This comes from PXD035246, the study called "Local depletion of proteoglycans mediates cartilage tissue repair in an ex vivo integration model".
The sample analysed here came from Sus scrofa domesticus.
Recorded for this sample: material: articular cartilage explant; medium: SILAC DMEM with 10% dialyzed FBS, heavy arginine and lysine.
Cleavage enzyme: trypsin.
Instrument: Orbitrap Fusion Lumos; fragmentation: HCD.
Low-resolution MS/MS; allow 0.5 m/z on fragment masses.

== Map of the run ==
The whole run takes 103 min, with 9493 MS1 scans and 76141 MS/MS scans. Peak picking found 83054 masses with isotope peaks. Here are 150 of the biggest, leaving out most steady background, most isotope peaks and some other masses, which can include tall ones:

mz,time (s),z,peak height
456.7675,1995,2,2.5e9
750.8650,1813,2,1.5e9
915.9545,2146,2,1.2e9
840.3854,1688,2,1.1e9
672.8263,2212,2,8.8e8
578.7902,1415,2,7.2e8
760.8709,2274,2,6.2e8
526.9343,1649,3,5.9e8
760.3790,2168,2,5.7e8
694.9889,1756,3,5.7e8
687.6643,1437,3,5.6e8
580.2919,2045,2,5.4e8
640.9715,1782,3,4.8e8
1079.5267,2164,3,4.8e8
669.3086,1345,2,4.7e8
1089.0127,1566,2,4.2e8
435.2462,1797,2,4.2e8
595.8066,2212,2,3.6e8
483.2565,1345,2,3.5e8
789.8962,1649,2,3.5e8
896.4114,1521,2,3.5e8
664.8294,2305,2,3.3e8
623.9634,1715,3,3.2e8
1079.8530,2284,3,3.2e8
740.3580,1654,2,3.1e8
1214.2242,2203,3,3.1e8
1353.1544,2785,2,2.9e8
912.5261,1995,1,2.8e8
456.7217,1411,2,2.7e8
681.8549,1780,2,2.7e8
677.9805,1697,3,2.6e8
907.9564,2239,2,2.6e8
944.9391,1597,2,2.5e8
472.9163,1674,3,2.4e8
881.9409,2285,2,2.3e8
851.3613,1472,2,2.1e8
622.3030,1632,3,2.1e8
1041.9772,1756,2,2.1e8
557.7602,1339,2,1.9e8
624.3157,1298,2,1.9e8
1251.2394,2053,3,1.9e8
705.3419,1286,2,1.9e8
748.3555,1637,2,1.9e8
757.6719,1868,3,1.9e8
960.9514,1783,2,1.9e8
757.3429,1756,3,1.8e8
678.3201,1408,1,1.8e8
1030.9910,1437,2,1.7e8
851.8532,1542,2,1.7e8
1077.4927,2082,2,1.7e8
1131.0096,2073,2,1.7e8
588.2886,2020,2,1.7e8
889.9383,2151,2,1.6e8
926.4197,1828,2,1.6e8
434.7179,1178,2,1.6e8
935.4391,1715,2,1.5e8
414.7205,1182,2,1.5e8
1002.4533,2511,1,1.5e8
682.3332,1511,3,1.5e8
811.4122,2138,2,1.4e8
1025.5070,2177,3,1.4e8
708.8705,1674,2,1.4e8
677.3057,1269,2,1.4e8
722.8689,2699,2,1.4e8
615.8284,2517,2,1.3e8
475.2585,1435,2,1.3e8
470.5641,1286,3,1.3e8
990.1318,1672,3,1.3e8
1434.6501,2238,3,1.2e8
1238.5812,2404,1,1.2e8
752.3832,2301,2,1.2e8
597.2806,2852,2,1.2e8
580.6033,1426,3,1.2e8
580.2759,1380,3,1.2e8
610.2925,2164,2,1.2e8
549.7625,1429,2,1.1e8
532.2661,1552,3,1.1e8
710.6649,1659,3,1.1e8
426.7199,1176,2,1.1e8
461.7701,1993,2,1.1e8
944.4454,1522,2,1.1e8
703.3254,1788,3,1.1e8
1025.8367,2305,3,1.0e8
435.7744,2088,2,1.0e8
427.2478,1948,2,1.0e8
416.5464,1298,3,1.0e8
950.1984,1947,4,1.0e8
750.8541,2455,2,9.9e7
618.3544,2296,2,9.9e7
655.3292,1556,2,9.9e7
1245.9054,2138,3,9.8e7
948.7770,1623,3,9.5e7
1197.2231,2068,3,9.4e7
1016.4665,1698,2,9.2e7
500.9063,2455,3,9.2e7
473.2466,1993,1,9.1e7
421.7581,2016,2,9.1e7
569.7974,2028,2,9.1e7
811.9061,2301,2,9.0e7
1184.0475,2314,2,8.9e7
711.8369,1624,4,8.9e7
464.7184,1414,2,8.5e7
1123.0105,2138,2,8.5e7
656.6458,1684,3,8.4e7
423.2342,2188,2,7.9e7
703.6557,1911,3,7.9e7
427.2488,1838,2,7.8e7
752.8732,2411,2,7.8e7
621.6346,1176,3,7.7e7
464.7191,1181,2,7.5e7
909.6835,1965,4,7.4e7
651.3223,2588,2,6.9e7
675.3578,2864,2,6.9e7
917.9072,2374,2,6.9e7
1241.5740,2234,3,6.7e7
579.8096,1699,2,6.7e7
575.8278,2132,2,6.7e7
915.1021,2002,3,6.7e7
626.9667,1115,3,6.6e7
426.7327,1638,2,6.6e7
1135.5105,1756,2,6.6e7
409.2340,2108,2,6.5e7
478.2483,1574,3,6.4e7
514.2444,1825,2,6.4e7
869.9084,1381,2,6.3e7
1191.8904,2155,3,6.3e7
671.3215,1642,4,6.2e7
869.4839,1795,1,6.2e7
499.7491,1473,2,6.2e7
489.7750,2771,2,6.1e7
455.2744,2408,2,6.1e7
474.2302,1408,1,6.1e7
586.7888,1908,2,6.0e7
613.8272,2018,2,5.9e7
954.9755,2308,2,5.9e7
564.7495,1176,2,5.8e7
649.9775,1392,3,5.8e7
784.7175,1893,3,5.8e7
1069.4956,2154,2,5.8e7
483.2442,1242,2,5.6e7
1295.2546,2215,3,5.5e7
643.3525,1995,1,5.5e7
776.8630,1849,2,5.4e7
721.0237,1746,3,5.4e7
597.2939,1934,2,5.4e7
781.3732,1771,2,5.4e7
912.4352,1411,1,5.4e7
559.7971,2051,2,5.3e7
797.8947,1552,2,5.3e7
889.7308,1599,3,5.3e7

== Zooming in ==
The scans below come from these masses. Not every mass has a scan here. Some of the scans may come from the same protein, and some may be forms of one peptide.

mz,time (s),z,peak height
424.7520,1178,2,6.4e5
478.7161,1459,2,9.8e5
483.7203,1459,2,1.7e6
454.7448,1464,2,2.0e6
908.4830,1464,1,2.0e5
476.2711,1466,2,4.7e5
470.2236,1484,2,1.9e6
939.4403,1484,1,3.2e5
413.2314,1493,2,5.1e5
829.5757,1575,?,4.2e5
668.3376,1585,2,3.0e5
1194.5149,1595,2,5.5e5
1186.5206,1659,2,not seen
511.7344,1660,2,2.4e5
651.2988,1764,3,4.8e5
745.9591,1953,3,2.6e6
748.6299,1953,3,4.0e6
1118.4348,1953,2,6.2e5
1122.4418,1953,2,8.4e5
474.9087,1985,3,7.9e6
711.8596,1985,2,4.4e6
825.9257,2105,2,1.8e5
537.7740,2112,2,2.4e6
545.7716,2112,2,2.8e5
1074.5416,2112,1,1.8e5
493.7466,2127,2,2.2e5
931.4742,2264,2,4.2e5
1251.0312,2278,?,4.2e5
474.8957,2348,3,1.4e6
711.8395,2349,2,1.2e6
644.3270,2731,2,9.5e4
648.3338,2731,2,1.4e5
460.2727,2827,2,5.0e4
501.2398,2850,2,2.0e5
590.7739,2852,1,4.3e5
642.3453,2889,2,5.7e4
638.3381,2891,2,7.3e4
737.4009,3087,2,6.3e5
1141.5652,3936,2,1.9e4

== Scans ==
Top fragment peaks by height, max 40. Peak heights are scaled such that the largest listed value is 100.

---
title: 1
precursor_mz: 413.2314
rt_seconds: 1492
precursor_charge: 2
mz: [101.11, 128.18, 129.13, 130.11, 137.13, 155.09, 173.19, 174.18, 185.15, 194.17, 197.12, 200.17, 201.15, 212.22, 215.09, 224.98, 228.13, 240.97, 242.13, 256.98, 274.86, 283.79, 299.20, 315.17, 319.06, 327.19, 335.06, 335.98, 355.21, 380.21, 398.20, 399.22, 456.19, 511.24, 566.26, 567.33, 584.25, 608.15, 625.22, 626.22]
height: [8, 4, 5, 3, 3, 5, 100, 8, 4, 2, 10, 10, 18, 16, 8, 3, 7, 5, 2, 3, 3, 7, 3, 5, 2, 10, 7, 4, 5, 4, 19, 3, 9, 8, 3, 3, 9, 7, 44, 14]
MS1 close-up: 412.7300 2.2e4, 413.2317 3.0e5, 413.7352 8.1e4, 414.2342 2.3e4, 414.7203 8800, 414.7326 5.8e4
Peak annotations: 173.19 a2; 625.22 y6; 398.20 y4; 201.15 b2; 212.22 y2; 626.22 y6 iso1; 327.19 y3; 511.24 y5; 315.17 b3; 155.09 y1; 380.21 y4-H2O; 399.22 y4 iso1; 137.13 y1-H2O; 194.17 y2-H2O
Peptide candidates:
- TVNIADGK(+8.01) (99%)

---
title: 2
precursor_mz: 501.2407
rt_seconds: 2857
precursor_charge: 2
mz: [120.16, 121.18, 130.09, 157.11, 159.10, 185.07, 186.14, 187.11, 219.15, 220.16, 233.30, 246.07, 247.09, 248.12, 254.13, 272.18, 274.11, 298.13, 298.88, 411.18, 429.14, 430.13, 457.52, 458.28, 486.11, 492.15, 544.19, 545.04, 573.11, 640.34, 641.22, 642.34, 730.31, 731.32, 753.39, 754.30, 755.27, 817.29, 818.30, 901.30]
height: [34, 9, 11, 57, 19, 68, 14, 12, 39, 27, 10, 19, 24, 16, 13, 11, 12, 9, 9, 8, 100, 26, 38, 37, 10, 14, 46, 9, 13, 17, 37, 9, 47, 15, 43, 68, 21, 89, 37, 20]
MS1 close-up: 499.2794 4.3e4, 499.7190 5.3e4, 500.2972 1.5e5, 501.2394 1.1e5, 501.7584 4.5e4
Peak annotations: 429.14 y3; 817.29 y6; 185.07 y1 or b2; 157.11 a2; 730.31 y5; 544.19 y4; 457.52 y7²⁺; 818.30 y6 iso1; 120.16 imm. F; 430.13 y3 iso1; 159.10 imm. W; 731.32 y5 iso1; 492.15 parent-H2O²⁺; 573.11 b5; 254.13 b3-H2O; 272.18 b3; 545.04 y4 iso1; 411.18 y3-H2O
Peptide candidates:
- SPSWDPFR(+10.01) (99%)

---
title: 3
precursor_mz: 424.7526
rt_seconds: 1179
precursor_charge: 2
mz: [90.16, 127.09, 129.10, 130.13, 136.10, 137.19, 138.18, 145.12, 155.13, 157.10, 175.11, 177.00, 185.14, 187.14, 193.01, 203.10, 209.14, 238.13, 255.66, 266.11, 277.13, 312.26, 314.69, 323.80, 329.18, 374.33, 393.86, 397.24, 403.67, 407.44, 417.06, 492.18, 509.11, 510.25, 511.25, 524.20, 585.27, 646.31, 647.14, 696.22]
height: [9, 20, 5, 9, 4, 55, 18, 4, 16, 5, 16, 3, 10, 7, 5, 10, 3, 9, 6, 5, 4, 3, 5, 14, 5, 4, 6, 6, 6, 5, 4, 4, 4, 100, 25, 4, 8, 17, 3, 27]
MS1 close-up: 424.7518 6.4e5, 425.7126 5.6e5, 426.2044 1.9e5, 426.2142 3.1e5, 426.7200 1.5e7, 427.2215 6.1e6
Peak annotations: 510.25 y4; 511.25 y4 iso1; 646.31 y5 or b6-H2O; 175.11 a2; 323.80 y5²⁺ or b6-H2O²⁺; 185.14 y1; 203.10 b2; 255.66 y4²⁺; 374.33 y6²⁺; 492.18 y4-H2O
Peptide candidates:
- TTK(+8.01)PLDR(+10.01) (95%)

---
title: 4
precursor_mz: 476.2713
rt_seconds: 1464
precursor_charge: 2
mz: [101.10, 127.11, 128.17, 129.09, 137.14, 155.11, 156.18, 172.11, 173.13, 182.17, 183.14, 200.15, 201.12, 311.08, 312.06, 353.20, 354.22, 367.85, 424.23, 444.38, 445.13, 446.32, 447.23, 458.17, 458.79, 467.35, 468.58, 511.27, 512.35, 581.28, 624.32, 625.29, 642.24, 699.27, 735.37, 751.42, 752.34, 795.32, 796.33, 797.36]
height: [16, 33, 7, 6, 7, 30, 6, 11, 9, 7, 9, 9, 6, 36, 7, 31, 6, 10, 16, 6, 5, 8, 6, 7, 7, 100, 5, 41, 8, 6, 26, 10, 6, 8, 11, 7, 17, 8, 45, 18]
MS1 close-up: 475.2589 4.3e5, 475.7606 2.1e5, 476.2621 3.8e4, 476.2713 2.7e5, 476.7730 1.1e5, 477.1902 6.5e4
Peak annotations: 467.35 parent-H2O²⁺; 511.27 y5; 311.08 b3-NH3; 353.20 y3; 155.11 y1; 624.32 y6; 752.34 y7; 424.23 y4; 101.10 a1; 735.37 y7-NH3; 172.11 a2; 367.85 y7-H2O²⁺; 625.29 y6 iso1; 183.14 b2-NH3; 200.15 b2; 512.35 y5 iso1; 182.17 b2-H2O; 137.14 y1-H2O; 354.22 y3 iso1; 581.28 b6-H2O
Peptide candidates:
- QAQLSAPTK(+8.01) (99%)

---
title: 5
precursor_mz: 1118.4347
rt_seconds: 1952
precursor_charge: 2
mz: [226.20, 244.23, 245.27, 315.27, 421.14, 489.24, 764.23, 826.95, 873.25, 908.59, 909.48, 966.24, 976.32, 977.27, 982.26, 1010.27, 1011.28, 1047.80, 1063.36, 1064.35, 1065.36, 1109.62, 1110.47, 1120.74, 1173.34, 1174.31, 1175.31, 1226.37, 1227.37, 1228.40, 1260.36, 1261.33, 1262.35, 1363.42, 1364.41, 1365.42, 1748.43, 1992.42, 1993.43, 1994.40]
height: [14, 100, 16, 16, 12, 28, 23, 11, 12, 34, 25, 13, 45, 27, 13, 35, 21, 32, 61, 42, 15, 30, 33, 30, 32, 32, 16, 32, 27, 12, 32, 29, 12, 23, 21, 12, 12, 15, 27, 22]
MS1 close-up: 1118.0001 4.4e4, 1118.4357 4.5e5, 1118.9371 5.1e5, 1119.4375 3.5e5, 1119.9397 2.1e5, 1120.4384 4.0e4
Peak annotations: 244.23 y2; 1063.36 y10; 976.32 y9; 1064.35 y10 iso1; 1010.27 b8; 908.59 y15²⁺; 1173.34 b9; 1226.37 y11; 1047.80 y17²⁺; 1260.36 b10; 1109.62 parent-H2O²⁺; 1261.33 b10 iso1; 489.24 y5; 977.27 y9 iso1; 1227.37 y11 iso1; 764.23 y7; 1363.42 y12; 1011.28 b8 iso1; 1364.41 y12 iso1; 315.27 y3; 226.20 y2-H2O; 966.24 y16²⁺; 982.26 a8; 873.25 b7; 421.14 b4; 826.95 y14²⁺
Peptide candidates:
- AAYDYC(+57.02)EHYSPDC(+57.02)DSSAPK (99%)

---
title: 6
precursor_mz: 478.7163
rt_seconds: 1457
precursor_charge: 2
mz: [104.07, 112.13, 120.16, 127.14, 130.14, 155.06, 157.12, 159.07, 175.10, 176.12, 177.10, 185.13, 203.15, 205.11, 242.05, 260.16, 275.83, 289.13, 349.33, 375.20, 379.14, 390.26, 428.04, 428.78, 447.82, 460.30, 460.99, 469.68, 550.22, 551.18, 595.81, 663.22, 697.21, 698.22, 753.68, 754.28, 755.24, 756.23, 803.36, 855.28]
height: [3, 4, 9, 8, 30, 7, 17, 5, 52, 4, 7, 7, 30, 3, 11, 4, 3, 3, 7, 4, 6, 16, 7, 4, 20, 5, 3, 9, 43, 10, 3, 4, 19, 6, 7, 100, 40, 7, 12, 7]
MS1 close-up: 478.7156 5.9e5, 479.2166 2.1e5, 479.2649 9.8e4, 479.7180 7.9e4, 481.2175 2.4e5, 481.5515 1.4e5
Peak annotations: 754.28 y6; 175.10 y1 or a2; 550.22 y4; 755.24 y6 iso1; 203.15 b2; 697.21 y5; 157.12 y1-H2O; 390.26 y3; 242.05 b3-H2O; 551.18 y4 iso1; 469.68 parent-H2O²⁺; 120.16 imm. F; 855.28 y7; 185.13 b2-H2O; 349.33 y5²⁺; 698.22 y5 iso1; 379.14 a4; 260.16 b3; 289.13 y2; 275.83 y4²⁺
Peptide candidates:
- TTGFC(+57.02)TNR (99%)

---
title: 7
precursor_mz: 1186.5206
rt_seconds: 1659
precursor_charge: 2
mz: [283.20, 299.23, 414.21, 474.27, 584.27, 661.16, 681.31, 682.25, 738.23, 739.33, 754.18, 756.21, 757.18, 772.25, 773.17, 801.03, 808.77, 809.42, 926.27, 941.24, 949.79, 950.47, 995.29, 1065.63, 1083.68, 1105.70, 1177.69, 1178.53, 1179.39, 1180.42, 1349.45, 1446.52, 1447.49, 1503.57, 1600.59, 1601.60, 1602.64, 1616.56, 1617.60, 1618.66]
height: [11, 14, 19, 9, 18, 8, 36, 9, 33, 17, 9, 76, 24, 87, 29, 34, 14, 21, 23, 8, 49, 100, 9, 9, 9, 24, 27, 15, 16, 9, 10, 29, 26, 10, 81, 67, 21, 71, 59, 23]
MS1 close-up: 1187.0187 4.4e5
Peak annotations: 756.21 b8; 1616.56 y18; 1617.60 y18 iso1; 949.79 y21²⁺; 681.31 y7; 738.23 y8; 1446.52 y16; 1177.69 parent-H2O²⁺; 1447.49 y16 iso1; 757.18 b8 iso1; 926.27 b10; 809.42 y9; 414.21 y4; 584.27 y6; 739.33 y8 iso1; 1179.39 y13; 299.23 y3-H2O; 808.77 y18²⁺; 1503.57 y17; 1349.45 y15; 474.27 b5; 1180.42 y13 iso1; 995.29 y11 or a11; 682.25 y7 iso1
Peptide candidates:
- GEDGDPGQP(+15.99)GPP(+15.99)GPSGEAGPP(+15.99)GPP(+15.99)GK (15%)
- GEDGDP(+15.99)GQPGPP(+15.99)GPSGEAGPP(+15.99)GPP(+15.99)GK (15%)
The fragments leave the site open.

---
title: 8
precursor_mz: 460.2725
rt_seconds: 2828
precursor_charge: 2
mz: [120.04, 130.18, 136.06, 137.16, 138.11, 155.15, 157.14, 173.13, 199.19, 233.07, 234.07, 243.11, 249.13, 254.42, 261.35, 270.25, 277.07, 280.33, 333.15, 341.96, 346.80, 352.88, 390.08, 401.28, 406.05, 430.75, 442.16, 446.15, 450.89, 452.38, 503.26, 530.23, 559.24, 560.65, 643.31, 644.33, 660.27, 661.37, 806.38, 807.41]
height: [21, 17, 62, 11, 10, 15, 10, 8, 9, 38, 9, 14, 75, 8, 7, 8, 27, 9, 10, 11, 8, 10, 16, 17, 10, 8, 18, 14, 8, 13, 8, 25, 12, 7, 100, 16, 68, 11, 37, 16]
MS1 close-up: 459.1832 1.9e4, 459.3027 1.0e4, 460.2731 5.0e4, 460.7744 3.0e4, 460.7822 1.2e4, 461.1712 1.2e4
Peak annotations: 643.31 y5; 249.13 a2; 136.06 imm. Y; 806.38 y6; 277.07 b2; 530.23 y4; 120.04 imm. F; 401.28 y3; 807.41 y6 iso1; 390.08 b3; 644.33 y5 iso1; 155.15 y1
Peptide candidates:
- LYIEFVK(+8.01) (99%)

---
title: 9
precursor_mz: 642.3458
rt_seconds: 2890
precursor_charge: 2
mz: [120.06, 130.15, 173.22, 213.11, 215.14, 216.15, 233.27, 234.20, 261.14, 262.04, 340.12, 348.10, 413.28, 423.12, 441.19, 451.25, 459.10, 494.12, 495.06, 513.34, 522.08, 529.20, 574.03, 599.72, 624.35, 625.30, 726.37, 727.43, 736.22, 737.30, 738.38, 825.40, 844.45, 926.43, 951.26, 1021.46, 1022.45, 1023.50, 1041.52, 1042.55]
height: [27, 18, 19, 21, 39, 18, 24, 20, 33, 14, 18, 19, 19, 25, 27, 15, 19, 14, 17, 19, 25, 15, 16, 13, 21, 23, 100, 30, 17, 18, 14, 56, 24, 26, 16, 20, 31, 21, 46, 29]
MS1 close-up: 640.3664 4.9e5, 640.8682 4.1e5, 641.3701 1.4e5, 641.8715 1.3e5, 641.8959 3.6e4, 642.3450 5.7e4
Peak annotations: 726.37 y6; 825.40 y7; 1041.52 y9; 215.14 a2; 727.43 y6 iso1; 1042.55 y9 iso1; 441.19 b4-H2O; 926.43 y8; 625.30 y5; 459.10 b4; 413.28 y7²⁺; 340.12 b3-H2O; 494.12 y4-H2O
Peptide candidates:
- ELDTVTLEDIK(+8.01) (99%)

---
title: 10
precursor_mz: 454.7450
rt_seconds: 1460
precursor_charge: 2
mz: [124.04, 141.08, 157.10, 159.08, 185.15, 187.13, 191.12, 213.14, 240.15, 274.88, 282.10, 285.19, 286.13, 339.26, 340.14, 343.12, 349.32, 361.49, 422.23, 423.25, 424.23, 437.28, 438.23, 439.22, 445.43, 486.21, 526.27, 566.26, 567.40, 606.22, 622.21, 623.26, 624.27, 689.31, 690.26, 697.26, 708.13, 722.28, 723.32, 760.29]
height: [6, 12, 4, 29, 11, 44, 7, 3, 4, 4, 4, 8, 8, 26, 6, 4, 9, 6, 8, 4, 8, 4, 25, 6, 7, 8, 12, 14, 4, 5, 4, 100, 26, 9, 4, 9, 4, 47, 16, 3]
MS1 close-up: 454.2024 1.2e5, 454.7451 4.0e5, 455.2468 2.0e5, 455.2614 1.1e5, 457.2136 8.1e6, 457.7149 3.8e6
Peak annotations: 623.26 y6; 722.28 y7; 187.13 b2; 159.08 a2; 339.26 y3; 624.27 y6 iso1; 438.23 y4; 723.32 y7 iso1; 566.26 y5; 185.15 y1; 286.13 b3; 439.22 y4 iso1; 606.22 y6-NH3; 282.10 y2; 567.40 y5 iso1; 343.12 b4
Peptide candidates:
- GEVGQVGPR(+10.01) (99%)

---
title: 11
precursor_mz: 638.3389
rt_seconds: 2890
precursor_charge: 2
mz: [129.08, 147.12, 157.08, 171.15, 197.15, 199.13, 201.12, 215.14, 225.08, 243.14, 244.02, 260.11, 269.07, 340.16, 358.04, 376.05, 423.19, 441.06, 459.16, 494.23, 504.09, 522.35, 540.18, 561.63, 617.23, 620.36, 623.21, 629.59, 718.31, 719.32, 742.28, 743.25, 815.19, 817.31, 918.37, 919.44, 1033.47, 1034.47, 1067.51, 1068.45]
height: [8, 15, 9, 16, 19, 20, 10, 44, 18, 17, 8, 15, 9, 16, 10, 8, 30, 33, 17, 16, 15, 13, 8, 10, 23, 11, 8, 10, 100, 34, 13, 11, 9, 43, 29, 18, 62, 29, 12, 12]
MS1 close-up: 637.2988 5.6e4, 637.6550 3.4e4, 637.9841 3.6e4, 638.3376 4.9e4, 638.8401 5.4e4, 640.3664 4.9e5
Compared with scan 9, this peptide measures about 8.01 Da lighter. Shared peaks include that scan's b4. Shifted by that mass: that scan's y5 to 617.23, y6 to 718.31, y7 to 817.31, y8 to 918.37, y9 to 1033.47.
Peak annotations: 718.31 y6; 1033.47 y9; 215.14 a2; 817.31 y7; 719.32 y6 iso1; 441.06 b4-H2O; 1034.47 y9 iso1; 918.37 y8; 617.23 y5; 225.08 b2-H2O; 919.44 y8 iso1; 243.14 b2; 459.16 b4; 340.16 b3-H2O; 260.11 y2; 147.12 y1; 504.09 y4; 629.59 parent-H2O²⁺; 358.04 b3; 129.08 y1-H2O; 540.18 b5-H2O
Peptide candidates:
- ELDTVTLEDIK (99%)

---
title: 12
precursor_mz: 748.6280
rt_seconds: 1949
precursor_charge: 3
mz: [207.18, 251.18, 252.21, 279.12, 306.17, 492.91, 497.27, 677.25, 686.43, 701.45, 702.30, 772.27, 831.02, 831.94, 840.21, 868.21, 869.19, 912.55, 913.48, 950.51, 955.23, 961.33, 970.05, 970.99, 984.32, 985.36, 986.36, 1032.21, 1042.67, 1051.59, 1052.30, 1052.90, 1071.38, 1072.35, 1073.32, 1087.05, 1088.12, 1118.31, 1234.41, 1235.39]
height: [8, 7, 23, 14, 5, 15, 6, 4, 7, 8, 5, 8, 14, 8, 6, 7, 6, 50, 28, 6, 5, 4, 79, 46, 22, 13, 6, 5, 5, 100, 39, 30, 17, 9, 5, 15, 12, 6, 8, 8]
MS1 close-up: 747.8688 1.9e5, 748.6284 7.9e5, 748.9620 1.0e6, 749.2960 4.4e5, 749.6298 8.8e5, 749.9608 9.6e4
Compared with scan 5, the neutral mass is about 8.01 Da heavier. Moved by the same mass: that scan's y2 to 252.21, y5 to 497.27, y7 to 772.27, y9 to 984.32, y10 to 1071.38.
Peak annotations: 1051.59 y17²⁺; 970.05 y16²⁺; 912.55 y15²⁺; 252.21 y2; 984.32 y9; 1071.38 y10; 1087.05 y18²⁺; 492.91 y9²⁺; 831.02 y14²⁺; 985.36 y9 iso1; 1072.35 y10 iso1; 1234.41 y11; 701.45 y17³⁺; 772.27 y7; 686.43 y12²⁺; 497.27 y5; 677.25 y12-H2O²⁺
Peptide candidates:
- AAYDYC(+57.02)EHYSPDC(+57.02)DSSAPK(+8.01) (99%)

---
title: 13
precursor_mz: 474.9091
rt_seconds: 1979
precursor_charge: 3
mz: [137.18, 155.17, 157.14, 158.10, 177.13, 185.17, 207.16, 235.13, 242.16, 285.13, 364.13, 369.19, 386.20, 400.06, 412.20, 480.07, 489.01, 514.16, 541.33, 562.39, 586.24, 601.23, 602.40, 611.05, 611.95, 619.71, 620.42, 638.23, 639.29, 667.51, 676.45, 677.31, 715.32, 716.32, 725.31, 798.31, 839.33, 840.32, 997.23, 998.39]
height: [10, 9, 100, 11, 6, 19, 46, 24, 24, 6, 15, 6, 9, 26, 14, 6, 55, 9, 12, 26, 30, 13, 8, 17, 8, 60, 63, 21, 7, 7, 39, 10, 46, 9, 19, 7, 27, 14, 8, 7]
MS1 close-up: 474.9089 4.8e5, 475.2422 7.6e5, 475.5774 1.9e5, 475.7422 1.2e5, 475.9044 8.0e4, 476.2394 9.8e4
Peak annotations: 157.14 a2; 619.71 y11²⁺; 489.01 y9²⁺; 676.45 y12²⁺; 839.33 y8; 562.39 y10²⁺; 242.16 y2; 638.23 y6; 725.31 y7; 185.17 b2; 840.32 y8 iso1; 412.20 y4; 541.33 y5; 137.18 y1-H2O; 155.17 y1; 639.29 y6 iso1; 667.51 y12-H2O²⁺
Peptide candidates:
- ALDFHNSPEGISK(+8.01) (99%)

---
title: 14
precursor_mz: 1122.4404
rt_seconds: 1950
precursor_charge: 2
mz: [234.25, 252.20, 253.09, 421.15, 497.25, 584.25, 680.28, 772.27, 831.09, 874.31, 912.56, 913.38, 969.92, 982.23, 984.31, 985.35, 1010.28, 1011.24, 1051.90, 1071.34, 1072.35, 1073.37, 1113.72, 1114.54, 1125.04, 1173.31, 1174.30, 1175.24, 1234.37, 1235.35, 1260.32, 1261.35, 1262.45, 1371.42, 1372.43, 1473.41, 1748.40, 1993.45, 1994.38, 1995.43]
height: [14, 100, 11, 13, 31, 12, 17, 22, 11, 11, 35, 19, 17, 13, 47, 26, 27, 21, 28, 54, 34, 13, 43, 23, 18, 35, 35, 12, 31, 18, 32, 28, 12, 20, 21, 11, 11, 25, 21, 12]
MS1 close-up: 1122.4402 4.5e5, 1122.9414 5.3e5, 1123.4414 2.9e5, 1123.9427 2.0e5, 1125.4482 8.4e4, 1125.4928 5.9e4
Same neutral mass as scan 12, at another charge and at about the same time. Recurring here: scan 12's y7, y9, y10, y11, y14²⁺, y15²⁺, y16²⁺ and y17²⁺.
Peak annotations: 252.20 y2; 1071.34 y10; 984.31 y9; 1113.72 parent-H2O²⁺; 912.56 y15²⁺; 1173.31 b9; 1072.35 y10 iso1; 1260.32 b10; 497.25 y5; 1234.37 y11; 1261.35 b10 iso1; 1051.90 y17²⁺; 1010.28 b8; 985.35 y9 iso1; 772.27 y7; 1011.24 b8 iso1; 1372.43 y12 iso1; 1371.42 y12; 1235.35 y11 iso1; 969.92 y16²⁺; 982.23 a8; 421.15 b4; 584.25 b5; 874.31 b14²⁺; 831.09 y14²⁺
Peptide candidates:
- AAYDYC(+57.02)EHYSPDC(+57.02)DSSAPK(+8.01) (99%)

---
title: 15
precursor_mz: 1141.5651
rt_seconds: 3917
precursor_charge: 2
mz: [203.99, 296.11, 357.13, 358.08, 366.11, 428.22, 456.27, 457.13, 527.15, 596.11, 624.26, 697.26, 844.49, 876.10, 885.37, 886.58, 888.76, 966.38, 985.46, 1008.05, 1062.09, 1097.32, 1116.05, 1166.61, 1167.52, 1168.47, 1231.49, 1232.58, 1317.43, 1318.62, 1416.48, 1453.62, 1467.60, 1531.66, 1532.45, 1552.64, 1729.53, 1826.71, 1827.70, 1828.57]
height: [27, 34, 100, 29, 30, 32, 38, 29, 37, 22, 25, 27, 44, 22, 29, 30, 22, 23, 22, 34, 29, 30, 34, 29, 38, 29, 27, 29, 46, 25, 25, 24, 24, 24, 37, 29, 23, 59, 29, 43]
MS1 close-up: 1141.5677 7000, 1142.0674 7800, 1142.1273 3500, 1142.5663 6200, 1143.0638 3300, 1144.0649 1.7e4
Peak annotations: 357.13 b3; 1826.71 y16; 1317.43 y11; 844.49 y7; 456.27 b4; 428.22 a4; 358.08 b3 iso1; 1827.70 y16 iso1; 697.26 y6; 624.26 a6; 1318.62 y11 iso1; 1416.48 y12; 1531.66 y13; 1729.53 y15
Peptide candidates:
- IDQVPVVDVMINDFGDQNQK(+8.01) (90%)

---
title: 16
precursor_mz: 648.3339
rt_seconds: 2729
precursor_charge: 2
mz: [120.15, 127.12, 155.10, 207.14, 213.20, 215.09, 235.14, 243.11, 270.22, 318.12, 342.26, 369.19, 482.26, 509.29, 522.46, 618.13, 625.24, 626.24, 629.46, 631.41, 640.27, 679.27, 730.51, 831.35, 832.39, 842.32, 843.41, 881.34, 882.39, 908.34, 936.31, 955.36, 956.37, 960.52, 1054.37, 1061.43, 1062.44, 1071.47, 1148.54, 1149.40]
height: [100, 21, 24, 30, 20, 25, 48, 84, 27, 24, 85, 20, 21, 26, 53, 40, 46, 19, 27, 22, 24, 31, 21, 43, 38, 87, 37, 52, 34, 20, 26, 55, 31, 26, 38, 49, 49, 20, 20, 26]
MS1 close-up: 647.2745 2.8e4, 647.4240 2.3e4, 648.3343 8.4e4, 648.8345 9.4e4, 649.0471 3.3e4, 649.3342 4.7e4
Peak annotations: 1061.43 y9; 235.14 b2; 831.35 y7; 207.14 a2; 270.22 y2; 629.46 y5; 960.52 y8; 318.12 b3-H2O; 640.27 parent-NH3²⁺; 155.10 y1; 482.26 y4; 730.51 y6; 1148.54 y10; 369.19 y3
Peptide candidates:
- FSTETTFLVDK(+8.01) (99%)

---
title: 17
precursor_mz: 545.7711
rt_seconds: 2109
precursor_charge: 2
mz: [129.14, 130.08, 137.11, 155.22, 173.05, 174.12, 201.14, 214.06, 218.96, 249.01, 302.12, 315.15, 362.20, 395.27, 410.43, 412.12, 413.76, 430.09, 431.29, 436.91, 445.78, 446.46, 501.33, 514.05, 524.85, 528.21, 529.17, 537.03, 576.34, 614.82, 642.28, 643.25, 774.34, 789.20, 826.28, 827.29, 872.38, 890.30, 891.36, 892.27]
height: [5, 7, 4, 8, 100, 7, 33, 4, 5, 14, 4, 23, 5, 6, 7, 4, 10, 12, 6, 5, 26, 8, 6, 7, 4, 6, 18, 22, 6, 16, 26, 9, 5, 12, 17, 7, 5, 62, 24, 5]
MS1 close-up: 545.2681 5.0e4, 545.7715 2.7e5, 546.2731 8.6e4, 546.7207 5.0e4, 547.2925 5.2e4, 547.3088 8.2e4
Peak annotations: 173.05 a2; 890.30 y7; 201.14 b2; 642.28 y5; 445.78 y7²⁺; 891.36 y7 iso1; 315.15 y2; 537.03 parent-H2O²⁺; 529.17 y4; 789.20 y6; 430.09 y3; 155.22 y1; 395.27 y6²⁺; 872.38 y7-H2O; 412.12 y3-H2O; 137.11 y1-H2O; 302.12 b3
Peptide candidates:
- TVTM(+15.99)IVDC(+57.02)K(+8.01) (99%)

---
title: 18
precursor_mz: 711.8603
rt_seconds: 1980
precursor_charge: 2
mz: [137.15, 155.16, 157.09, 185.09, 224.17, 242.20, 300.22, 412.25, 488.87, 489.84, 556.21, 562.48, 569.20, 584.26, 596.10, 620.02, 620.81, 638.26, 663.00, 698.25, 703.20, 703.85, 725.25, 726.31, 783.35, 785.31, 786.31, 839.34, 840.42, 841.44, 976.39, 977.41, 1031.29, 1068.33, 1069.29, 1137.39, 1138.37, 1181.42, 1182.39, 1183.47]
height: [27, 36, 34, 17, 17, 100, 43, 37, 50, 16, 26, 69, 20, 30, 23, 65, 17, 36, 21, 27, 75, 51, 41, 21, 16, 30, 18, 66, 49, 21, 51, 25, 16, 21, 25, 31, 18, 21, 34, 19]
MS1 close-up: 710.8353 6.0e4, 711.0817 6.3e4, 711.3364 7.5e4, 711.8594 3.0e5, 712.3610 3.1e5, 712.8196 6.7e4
The same neutral mass as scan 13, in a different charge state and at about the same time. Shared peaks include scan 13's y2, y4, y6, y7, y8, y9²⁺, y10²⁺ and y11²⁺.
Peak annotations: 242.20 y2; 703.20 parent-H2O²⁺; 562.48 y10²⁺; 839.34 y8; 620.02 y11²⁺; 976.39 y9; 488.87 y9²⁺; 300.22 b3; 725.25 y7; 412.25 y4; 638.26 y6; 155.16 y1; 157.09 a2; 584.26 b5; 785.31 b7; 137.15 y1-H2O; 698.25 b6; 556.21 a5; 977.41 y9 iso1; 1068.33 b10; 726.31 y7 iso1; 1181.42 b11; 786.31 b7 iso1; 224.17 y2-H2O; 185.09 b2
Peptide candidates:
- ALDFHNSPEGISK(+8.01) (99%)

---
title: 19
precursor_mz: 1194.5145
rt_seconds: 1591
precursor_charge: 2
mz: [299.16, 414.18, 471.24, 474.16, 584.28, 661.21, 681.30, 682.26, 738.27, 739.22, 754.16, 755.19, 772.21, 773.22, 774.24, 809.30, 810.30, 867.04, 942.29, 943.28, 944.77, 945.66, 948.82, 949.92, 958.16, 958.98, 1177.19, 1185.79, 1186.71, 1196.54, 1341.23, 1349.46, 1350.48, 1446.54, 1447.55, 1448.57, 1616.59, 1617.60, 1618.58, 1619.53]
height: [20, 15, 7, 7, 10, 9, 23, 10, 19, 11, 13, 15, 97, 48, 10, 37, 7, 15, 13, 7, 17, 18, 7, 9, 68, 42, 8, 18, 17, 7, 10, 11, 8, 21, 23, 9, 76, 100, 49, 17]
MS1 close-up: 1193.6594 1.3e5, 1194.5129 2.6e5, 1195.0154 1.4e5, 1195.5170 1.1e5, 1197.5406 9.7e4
Peak annotations: 772.21 b8; 1616.59 y18; 958.16 y21²⁺; 773.22 b8 iso1; 809.30 y9; 681.30 y7; 1447.55 y16 iso1; 1446.54 y16; 299.16 y3-H2O; 738.27 y8; 414.18 y4; 755.19 b8-NH3; 942.29 b10; 754.16 b8-H2O; 739.22 y8 iso1; 1349.46 y15; 682.26 y7 iso1; 584.28 y6; 1350.48 y15 iso1; 943.28 b10 iso1; 948.82 y21-H2O²⁺; 810.30 y9 iso1; 474.16 b5; 471.24 y5
Peptide candidates:
- GEDGDP(+15.99)GQP(+15.99)GPP(+15.99)GPSGEAGPP(+15.99)GPP(+15.99)GK (35%)

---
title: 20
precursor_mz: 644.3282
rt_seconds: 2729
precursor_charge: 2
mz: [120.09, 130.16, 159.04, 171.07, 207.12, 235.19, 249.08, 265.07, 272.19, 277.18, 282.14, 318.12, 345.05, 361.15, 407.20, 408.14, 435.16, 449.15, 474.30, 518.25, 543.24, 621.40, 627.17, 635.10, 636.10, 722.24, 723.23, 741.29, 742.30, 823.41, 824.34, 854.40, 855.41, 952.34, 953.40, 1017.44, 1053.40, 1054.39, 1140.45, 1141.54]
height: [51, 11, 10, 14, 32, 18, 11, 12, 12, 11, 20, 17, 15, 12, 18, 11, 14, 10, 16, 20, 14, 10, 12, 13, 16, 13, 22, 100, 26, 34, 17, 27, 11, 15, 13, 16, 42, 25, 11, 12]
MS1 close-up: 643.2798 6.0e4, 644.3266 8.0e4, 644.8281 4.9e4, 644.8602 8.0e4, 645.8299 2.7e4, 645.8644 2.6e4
Relative to scan 16, the neutral mass is about 8.01 Da lighter. Recurring here: scan 16's b2. Shifted by that mass: scan 16's y3 to 361.15, y4 to 474.30, y5 to 621.40, y6 to 722.24, y7 to 823.41.
Peak annotations: 1053.40 y9; 823.41 y7; 207.12 a2; 1054.39 y9 iso1; 235.19 b2; 318.12 b3-H2O; 824.34 y7 iso1; 474.30 y4; 952.34 y8; 635.10 parent-H2O²⁺; 722.24 y6; 361.15 y3; 1141.54 b10; 1140.45 y10; 621.40 y5
Peptide candidates:
- FSTETTFLVDK (99%)

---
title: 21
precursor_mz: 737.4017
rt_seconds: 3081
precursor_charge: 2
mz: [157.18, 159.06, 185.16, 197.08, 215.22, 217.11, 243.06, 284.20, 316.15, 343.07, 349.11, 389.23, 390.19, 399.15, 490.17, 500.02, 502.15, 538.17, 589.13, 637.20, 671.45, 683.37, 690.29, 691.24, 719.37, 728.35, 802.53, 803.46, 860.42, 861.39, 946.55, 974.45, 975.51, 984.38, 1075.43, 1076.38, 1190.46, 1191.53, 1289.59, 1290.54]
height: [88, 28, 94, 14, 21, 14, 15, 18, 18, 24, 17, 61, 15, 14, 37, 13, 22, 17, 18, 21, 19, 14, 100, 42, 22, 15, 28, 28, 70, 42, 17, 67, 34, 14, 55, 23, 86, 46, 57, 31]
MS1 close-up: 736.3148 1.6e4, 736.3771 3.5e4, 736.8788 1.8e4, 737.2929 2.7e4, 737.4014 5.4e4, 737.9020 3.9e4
Peak annotations: 690.29 y6; 185.16 y1 or b2; 157.18 a2; 1190.46 y11; 860.42 y8; 974.45 y9; 1289.59 y12; 1075.43 y10; 1191.53 y11 iso1; 691.24 y6 iso1; 861.39 y8 iso1; 490.17 y4; 975.51 y9 iso1; 1290.54 y12 iso1; 803.46 y7; 343.07 y3; 1076.38 y10 iso1; 284.20 b3; 589.13 y5; 538.17 y10²⁺; 728.35 parent-H2O²⁺; 984.38 b10; 399.15 b4
Peptide candidates:
- AIVDTNGITVFGTR(+10.01) (99%)

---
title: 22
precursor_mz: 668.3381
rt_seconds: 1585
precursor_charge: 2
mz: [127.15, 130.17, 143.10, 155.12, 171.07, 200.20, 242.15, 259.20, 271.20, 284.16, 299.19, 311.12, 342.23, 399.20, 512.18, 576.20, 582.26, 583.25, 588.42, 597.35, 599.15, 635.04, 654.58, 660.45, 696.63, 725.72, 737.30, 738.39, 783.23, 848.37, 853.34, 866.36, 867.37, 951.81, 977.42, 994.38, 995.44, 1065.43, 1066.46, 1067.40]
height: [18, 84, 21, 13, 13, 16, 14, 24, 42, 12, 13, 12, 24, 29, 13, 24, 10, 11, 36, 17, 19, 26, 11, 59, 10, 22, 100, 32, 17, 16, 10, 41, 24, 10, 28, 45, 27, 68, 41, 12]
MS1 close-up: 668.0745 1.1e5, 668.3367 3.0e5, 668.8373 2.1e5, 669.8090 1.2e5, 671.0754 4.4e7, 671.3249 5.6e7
Peak annotations: 737.30 y6; 1065.43 y9; 994.38 y8; 271.20 b3; 1066.46 y9 iso1; 866.36 y7; 588.42 y10-H2O²⁺; 738.39 y6 iso1; 399.20 y3; 977.42 y8-NH3; 995.44 y8 iso1; 867.37 y7 iso1; 342.23 b4; 143.10 b2; 599.15 b6; 597.35 y10²⁺; 848.37 y7-H2O; 512.18 y4; 155.12 y1; 284.16 y2; 582.26 b6-NH3
Peptide candidates:
- AAQAQEPQIDEK(+8.01) (99%)

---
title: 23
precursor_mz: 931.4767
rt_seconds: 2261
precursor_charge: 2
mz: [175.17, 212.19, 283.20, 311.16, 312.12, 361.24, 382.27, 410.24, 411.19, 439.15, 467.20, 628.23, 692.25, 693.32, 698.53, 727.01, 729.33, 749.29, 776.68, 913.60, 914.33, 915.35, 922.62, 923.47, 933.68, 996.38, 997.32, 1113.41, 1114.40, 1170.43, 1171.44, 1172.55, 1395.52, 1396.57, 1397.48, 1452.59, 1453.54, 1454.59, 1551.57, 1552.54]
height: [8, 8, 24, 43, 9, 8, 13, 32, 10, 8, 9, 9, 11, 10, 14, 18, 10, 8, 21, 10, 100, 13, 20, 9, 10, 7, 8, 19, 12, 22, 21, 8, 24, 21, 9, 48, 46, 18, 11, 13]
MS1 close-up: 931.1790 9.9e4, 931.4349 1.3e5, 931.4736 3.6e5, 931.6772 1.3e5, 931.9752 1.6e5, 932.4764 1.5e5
Peak annotations: 1452.59 y15; 1453.54 y15 iso1; 311.16 b4; 410.24 b5; 1395.52 y14; 1170.43 y12; 1396.57 y14 iso1; 922.62 parent-H2O²⁺; 1113.41 y11; 727.01 y15²⁺; 698.53 y14²⁺; 382.27 a5; 1552.54 y16 iso1; 915.35 y9; 1114.40 y11 iso1; 1551.57 y16; 692.25 b8; 729.33 y7; 411.19 b5 iso1; 467.20 b6; 628.23 y6; 212.19 b3; 439.15 a6; 749.29 b9; 175.17 y1; 361.24 y3
Peptide candidates:
- PGGVVGPQGPTGETGPIGER (99%)

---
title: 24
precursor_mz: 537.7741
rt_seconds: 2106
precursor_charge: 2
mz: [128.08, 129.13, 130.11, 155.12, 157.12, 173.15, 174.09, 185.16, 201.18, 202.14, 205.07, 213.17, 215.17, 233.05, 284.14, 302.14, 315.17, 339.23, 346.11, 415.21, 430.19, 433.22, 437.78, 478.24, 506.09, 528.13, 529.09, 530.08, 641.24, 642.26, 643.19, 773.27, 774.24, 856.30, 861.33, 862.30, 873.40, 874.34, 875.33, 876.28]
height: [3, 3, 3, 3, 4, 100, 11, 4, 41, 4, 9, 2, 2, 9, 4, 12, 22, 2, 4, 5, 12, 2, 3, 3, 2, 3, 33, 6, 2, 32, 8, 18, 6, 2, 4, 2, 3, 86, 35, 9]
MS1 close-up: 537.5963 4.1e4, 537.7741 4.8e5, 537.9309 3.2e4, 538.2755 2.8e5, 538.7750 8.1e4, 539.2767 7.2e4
Relative to scan 17, this peptide measures about 15.99 Da lighter. Recurring here: that scan's b2, b3, y1, y2, y3 and y5. Moved by the same mass, divided by the ion's charge: scan 17's y6 to 773.27, y7 to 874.34, y7²⁺ to 437.78.
Peak annotations: 173.15 a2; 874.34 y7; 201.18 b2; 875.33 y7 iso1; 642.26 y5; 315.17 y2; 773.27 y6; 430.19 y3; 302.14 b3; 643.19 y5 iso1; 774.24 y6 iso1; 415.21 b4-H2O; 284.14 b3-H2O; 437.78 y7²⁺; 528.13 b5-H2O; 155.12 y1; 433.22 b4; 856.30 y7-H2O
Peptide candidates:
- TVTMIVDC(+57.02)K(+8.01) (99%)

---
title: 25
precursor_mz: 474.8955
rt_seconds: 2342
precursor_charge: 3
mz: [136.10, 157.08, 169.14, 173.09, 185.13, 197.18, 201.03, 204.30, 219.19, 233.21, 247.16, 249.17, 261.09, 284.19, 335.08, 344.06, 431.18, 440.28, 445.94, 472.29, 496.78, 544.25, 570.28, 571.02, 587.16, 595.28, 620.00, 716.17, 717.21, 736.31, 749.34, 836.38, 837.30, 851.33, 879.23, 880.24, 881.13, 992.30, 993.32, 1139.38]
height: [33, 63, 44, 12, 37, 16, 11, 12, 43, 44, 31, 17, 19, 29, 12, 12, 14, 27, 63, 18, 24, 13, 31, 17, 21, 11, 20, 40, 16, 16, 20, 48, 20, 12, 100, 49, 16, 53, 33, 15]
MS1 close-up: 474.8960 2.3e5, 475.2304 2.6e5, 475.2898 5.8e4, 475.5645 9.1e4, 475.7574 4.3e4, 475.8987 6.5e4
Peak annotations: 879.23 y7; 445.94 y11³⁺; 157.08 a2; 992.30 y8; 880.24 y7 iso1; 836.38 b7; 716.17 y6; 185.13 b2; 993.32 y8 iso1; 136.10 imm. Y; 570.28 y9²⁺; 284.19 b3; 440.28 y7²⁺; 496.78 y8²⁺; 587.16 y5; 837.30 b7 iso1; 620.00 y10²⁺; 472.29 y4; 717.21 y6 iso1; 1139.38 y9; 431.18 b4; 544.25 b5; 335.08 y3; 204.30 y2
Peptide candidates:
- SPVFLYEDHMGK (99%)

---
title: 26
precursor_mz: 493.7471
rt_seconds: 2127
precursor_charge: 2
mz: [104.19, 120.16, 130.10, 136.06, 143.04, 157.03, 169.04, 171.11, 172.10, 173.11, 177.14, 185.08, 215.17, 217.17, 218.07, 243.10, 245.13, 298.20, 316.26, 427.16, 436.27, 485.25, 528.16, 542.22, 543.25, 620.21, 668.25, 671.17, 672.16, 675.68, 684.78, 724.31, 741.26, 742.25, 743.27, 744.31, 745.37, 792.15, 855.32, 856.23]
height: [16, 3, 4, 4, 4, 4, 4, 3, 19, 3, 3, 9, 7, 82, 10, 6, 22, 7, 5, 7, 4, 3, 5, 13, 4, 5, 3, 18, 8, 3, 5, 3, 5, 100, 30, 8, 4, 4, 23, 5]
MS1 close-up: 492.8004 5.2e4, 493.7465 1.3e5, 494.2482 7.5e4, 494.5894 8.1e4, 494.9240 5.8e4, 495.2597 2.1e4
Peak annotations: 742.25 y6; 217.17 a2; 743.27 y6 iso1; 855.32 y7; 245.13 b2; 671.17 y5 or b6-H2O; 542.22 y4; 185.08 y1; 856.23 y7 iso1; 316.26 b3; 543.25 y4 iso1; 724.31 y6-H2O
Peptide candidates:
- MLAEDELR(+10.01) (99%)

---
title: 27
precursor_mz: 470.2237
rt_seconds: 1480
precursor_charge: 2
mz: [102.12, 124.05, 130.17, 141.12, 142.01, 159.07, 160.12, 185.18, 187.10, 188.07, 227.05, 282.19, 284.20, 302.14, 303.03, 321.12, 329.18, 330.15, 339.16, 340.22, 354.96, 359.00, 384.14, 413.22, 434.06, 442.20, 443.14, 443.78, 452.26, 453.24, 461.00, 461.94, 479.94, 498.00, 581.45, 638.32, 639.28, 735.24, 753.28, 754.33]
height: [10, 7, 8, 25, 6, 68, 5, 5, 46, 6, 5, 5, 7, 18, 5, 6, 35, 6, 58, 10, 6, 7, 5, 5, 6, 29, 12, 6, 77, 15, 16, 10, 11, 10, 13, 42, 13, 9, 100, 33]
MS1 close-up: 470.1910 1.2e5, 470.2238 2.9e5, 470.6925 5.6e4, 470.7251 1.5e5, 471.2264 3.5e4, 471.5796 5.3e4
Peak annotations: 753.28 y7; 452.26 y4; 159.07 a2; 339.16 y3; 187.10 b2; 638.32 y6; 754.33 y7 iso1; 442.20 y8²⁺; 302.14 b3; 461.00 parent-H2O²⁺; 453.24 y4 iso1; 639.28 y6 iso1; 581.45 y5; 735.24 y7-H2O; 359.00 b4; 284.20 b3-H2O; 321.12 y3-H2O; 185.18 y1; 282.19 y2
Peptide candidates:
- GEDGEIGPR(+10.01) (99%)

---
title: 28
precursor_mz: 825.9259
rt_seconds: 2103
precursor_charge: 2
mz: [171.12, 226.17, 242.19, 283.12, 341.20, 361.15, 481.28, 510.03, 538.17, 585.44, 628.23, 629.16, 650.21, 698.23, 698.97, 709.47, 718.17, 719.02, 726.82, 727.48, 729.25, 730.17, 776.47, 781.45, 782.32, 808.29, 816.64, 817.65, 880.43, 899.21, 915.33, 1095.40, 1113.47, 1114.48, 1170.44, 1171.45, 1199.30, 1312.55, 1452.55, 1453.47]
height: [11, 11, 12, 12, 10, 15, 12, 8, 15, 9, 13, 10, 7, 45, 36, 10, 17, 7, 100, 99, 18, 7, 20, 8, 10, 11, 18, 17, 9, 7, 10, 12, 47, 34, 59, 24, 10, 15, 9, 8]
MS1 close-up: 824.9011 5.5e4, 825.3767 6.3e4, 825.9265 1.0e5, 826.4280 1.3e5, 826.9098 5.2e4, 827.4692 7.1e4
Compared with scan 23, this peptide measures about 211.10 Da lighter. Recurring here: scan 23's y6, y7, y9, y11, y12, y14²⁺, y15 and y15²⁺. Shifted by that mass: that scan's b8 to 481.28 (b5 here), b9 to 538.17 (b6 here).
Peak annotations: 726.82 y15²⁺; 1170.44 y12; 1113.47 y11; 698.23 y14²⁺; 1114.48 y11 iso1; 1171.45 y12 iso1; 776.47 y16²⁺; 729.25 y7; 816.64 parent-H2O²⁺; 361.15 y3; 538.17 b6; 628.23 y6; 1095.40 y11-H2O; 481.28 b5; 171.12 a2; 915.33 y9; 1452.55 y15; 1453.47 y15 iso1; 510.03 a6; 730.17 y7 iso1; 650.21 y13²⁺
Peptide candidates:
- VVGPQGPTGETGPIGER (99%)

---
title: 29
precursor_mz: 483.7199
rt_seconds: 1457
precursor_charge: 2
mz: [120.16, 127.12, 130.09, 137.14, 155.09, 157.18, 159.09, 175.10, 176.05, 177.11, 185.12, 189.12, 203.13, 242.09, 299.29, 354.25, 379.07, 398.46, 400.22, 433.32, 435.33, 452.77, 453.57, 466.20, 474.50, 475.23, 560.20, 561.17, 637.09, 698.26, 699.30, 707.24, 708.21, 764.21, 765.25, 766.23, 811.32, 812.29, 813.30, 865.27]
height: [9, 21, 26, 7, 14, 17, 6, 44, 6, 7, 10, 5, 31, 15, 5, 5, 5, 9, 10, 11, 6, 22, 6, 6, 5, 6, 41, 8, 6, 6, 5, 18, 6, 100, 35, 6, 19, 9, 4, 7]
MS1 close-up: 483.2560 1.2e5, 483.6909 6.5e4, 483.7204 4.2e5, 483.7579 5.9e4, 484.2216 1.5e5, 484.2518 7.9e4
Compared with scan 6, the neutral mass is about 10.01 Da heavier. Recurring here: that scan's b2. Shifted by that mass, divided by the ion's charge: scan 6's y2 to 299.29, y3 to 400.22, y4 to 560.20, y5 to 707.24, y5²⁺ to 354.25.
Peak annotations: 764.21 y6; 175.10 a2; 560.20 y4; 765.25 y6 iso1; 203.13 b2; 707.24 y5; 242.09 b3-H2O; 433.32 y7²⁺; 185.12 y1; 400.22 y3; 120.16 imm. F; 561.17 y4 iso1; 865.27 y7; 708.21 y5 iso1; 354.25 y5²⁺; 379.07 a4; 299.29 y2
Peptide candidates:
- TTGFC(+57.02)TNR(+10.01) (99%)

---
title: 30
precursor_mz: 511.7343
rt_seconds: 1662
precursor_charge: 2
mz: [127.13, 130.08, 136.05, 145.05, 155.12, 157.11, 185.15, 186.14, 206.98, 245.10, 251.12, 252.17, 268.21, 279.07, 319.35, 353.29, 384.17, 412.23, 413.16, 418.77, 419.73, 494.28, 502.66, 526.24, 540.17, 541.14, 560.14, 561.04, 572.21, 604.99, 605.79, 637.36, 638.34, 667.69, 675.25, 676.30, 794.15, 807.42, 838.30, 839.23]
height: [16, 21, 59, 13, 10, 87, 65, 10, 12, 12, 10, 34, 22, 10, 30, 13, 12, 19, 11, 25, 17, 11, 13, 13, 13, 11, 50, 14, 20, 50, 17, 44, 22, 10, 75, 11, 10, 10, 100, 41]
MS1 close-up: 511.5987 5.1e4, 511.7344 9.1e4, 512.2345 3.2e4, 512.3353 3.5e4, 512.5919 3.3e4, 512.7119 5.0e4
Peak annotations: 838.30 y7; 157.11 a2; 675.25 y6; 185.15 b2 or y1; 136.05 imm. Y; 560.14 y5; 839.23 y7 iso1; 252.17 y4²⁺; 561.04 y5 iso1; 502.66 parent-H2O²⁺; 676.30 y6 iso1
Peptide candidates:
- ALYDGC(+57.02)ASR(+10.01) (99%)

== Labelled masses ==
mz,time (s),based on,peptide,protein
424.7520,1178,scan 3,TTK(+8.01)PLDR(+10.01),COL11A1
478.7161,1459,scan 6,TTGFC(+57.02)TNR,COL11A1
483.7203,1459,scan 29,TTGFC(+57.02)TNR(+10.01),COL11A1
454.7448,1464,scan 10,GEVGQVGPR(+10.01),COL11A1
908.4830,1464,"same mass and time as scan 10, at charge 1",GEVGQVGPR(+10.01),COL11A1
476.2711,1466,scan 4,QAQLSAPTK(+8.01),COL11A1
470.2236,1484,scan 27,GEDGEIGPR(+10.01),COL11A1
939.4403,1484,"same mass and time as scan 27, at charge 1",GEDGEIGPR(+10.01),COL11A1
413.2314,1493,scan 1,TVNIADGK(+8.01),COL11A1
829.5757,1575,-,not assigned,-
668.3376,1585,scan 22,AAQAQEPQIDEK(+8.01),COL11A1
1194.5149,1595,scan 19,GEDGDP(+15.99)GQP(+15.99)GPP(+15.99)GPSGEAGPP(+15.99)GPP(+15.99)GK (only a guess),"COL11A1, if the peptide is right"
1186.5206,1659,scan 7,GEDGDPGQP(+15.99)GPP(+15.99)GPSGEAGPP(+15.99)GPP(+15.99)GK (only a guess),"COL11A1, if the peptide is right"
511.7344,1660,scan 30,ALYDGC(+57.02)ASR(+10.01),COL11A1
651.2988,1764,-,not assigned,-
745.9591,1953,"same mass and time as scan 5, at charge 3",AAYDYC(+57.02)EHYSPDC(+57.02)DSSAPK,COL11A1
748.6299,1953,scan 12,AAYDYC(+57.02)EHYSPDC(+57.02)DSSAPK(+8.01),COL11A1
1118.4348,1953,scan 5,AAYDYC(+57.02)EHYSPDC(+57.02)DSSAPK,COL11A1
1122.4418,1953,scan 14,AAYDYC(+57.02)EHYSPDC(+57.02)DSSAPK(+8.01),COL11A1
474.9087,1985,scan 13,ALDFHNSPEGISK(+8.01),COL11A1
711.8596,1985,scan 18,ALDFHNSPEGISK(+8.01),COL11A1
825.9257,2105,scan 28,VVGPQGPTGETGPIGER,COL11A1
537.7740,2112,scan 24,TVTMIVDC(+57.02)K(+8.01),COL11A1
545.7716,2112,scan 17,TVTM(+15.99)IVDC(+57.02)K(+8.01),COL11A1
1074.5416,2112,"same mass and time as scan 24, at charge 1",TVTMIVDC(+57.02)K(+8.01),COL11A1
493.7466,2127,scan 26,MLAEDELR(+10.01),ARF GTPase 3 (A0A8D1CVJ7)
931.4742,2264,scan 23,PGGVVGPQGPTGETGPIGER,COL11A1
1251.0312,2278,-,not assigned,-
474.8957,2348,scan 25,SPVFLYEDHMGK,COL11A1
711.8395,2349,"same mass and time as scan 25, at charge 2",SPVFLYEDHMGK,COL11A1
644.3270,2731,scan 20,FSTETTFLVDK,ARCN1
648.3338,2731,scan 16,FSTETTFLVDK(+8.01),ARCN1
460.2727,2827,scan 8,LYIEFVK(+8.01),MLEC
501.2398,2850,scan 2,SPSWDPFR(+10.01),HSPB1
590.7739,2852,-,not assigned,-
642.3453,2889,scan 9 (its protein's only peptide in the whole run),ELDTVTLEDIK(+8.01),PSMD3 (rests on one peptide)
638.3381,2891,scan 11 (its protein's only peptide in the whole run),ELDTVTLEDIK,PSMD3 (rests on one peptide)
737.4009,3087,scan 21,AIVDTNGITVFGTR(+10.01),COL11A1
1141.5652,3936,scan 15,IDQVPVVDVMINDFGDQNQK(+8.01),COL11A1

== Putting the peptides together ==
- Scans 1, 3, 4, 5, 6, 10, 12, 13, 14, 15, 17, 18, 21, 22, 23, 24, 25, 27, 28, 29 and 30: 16 peptides of Collagen type XI alpha 1 chain (COL11A1, A0A4X1TLK2). These scans cover residues 44-64, 79-87, 134-145, 156-163, 175-183, 186-192, 196-209, 231-261, 646-654, 811-819, 977-996, 1764-1772 and 1787-1806 of its 1818 residues. Scans 7 and 19 may belong here too.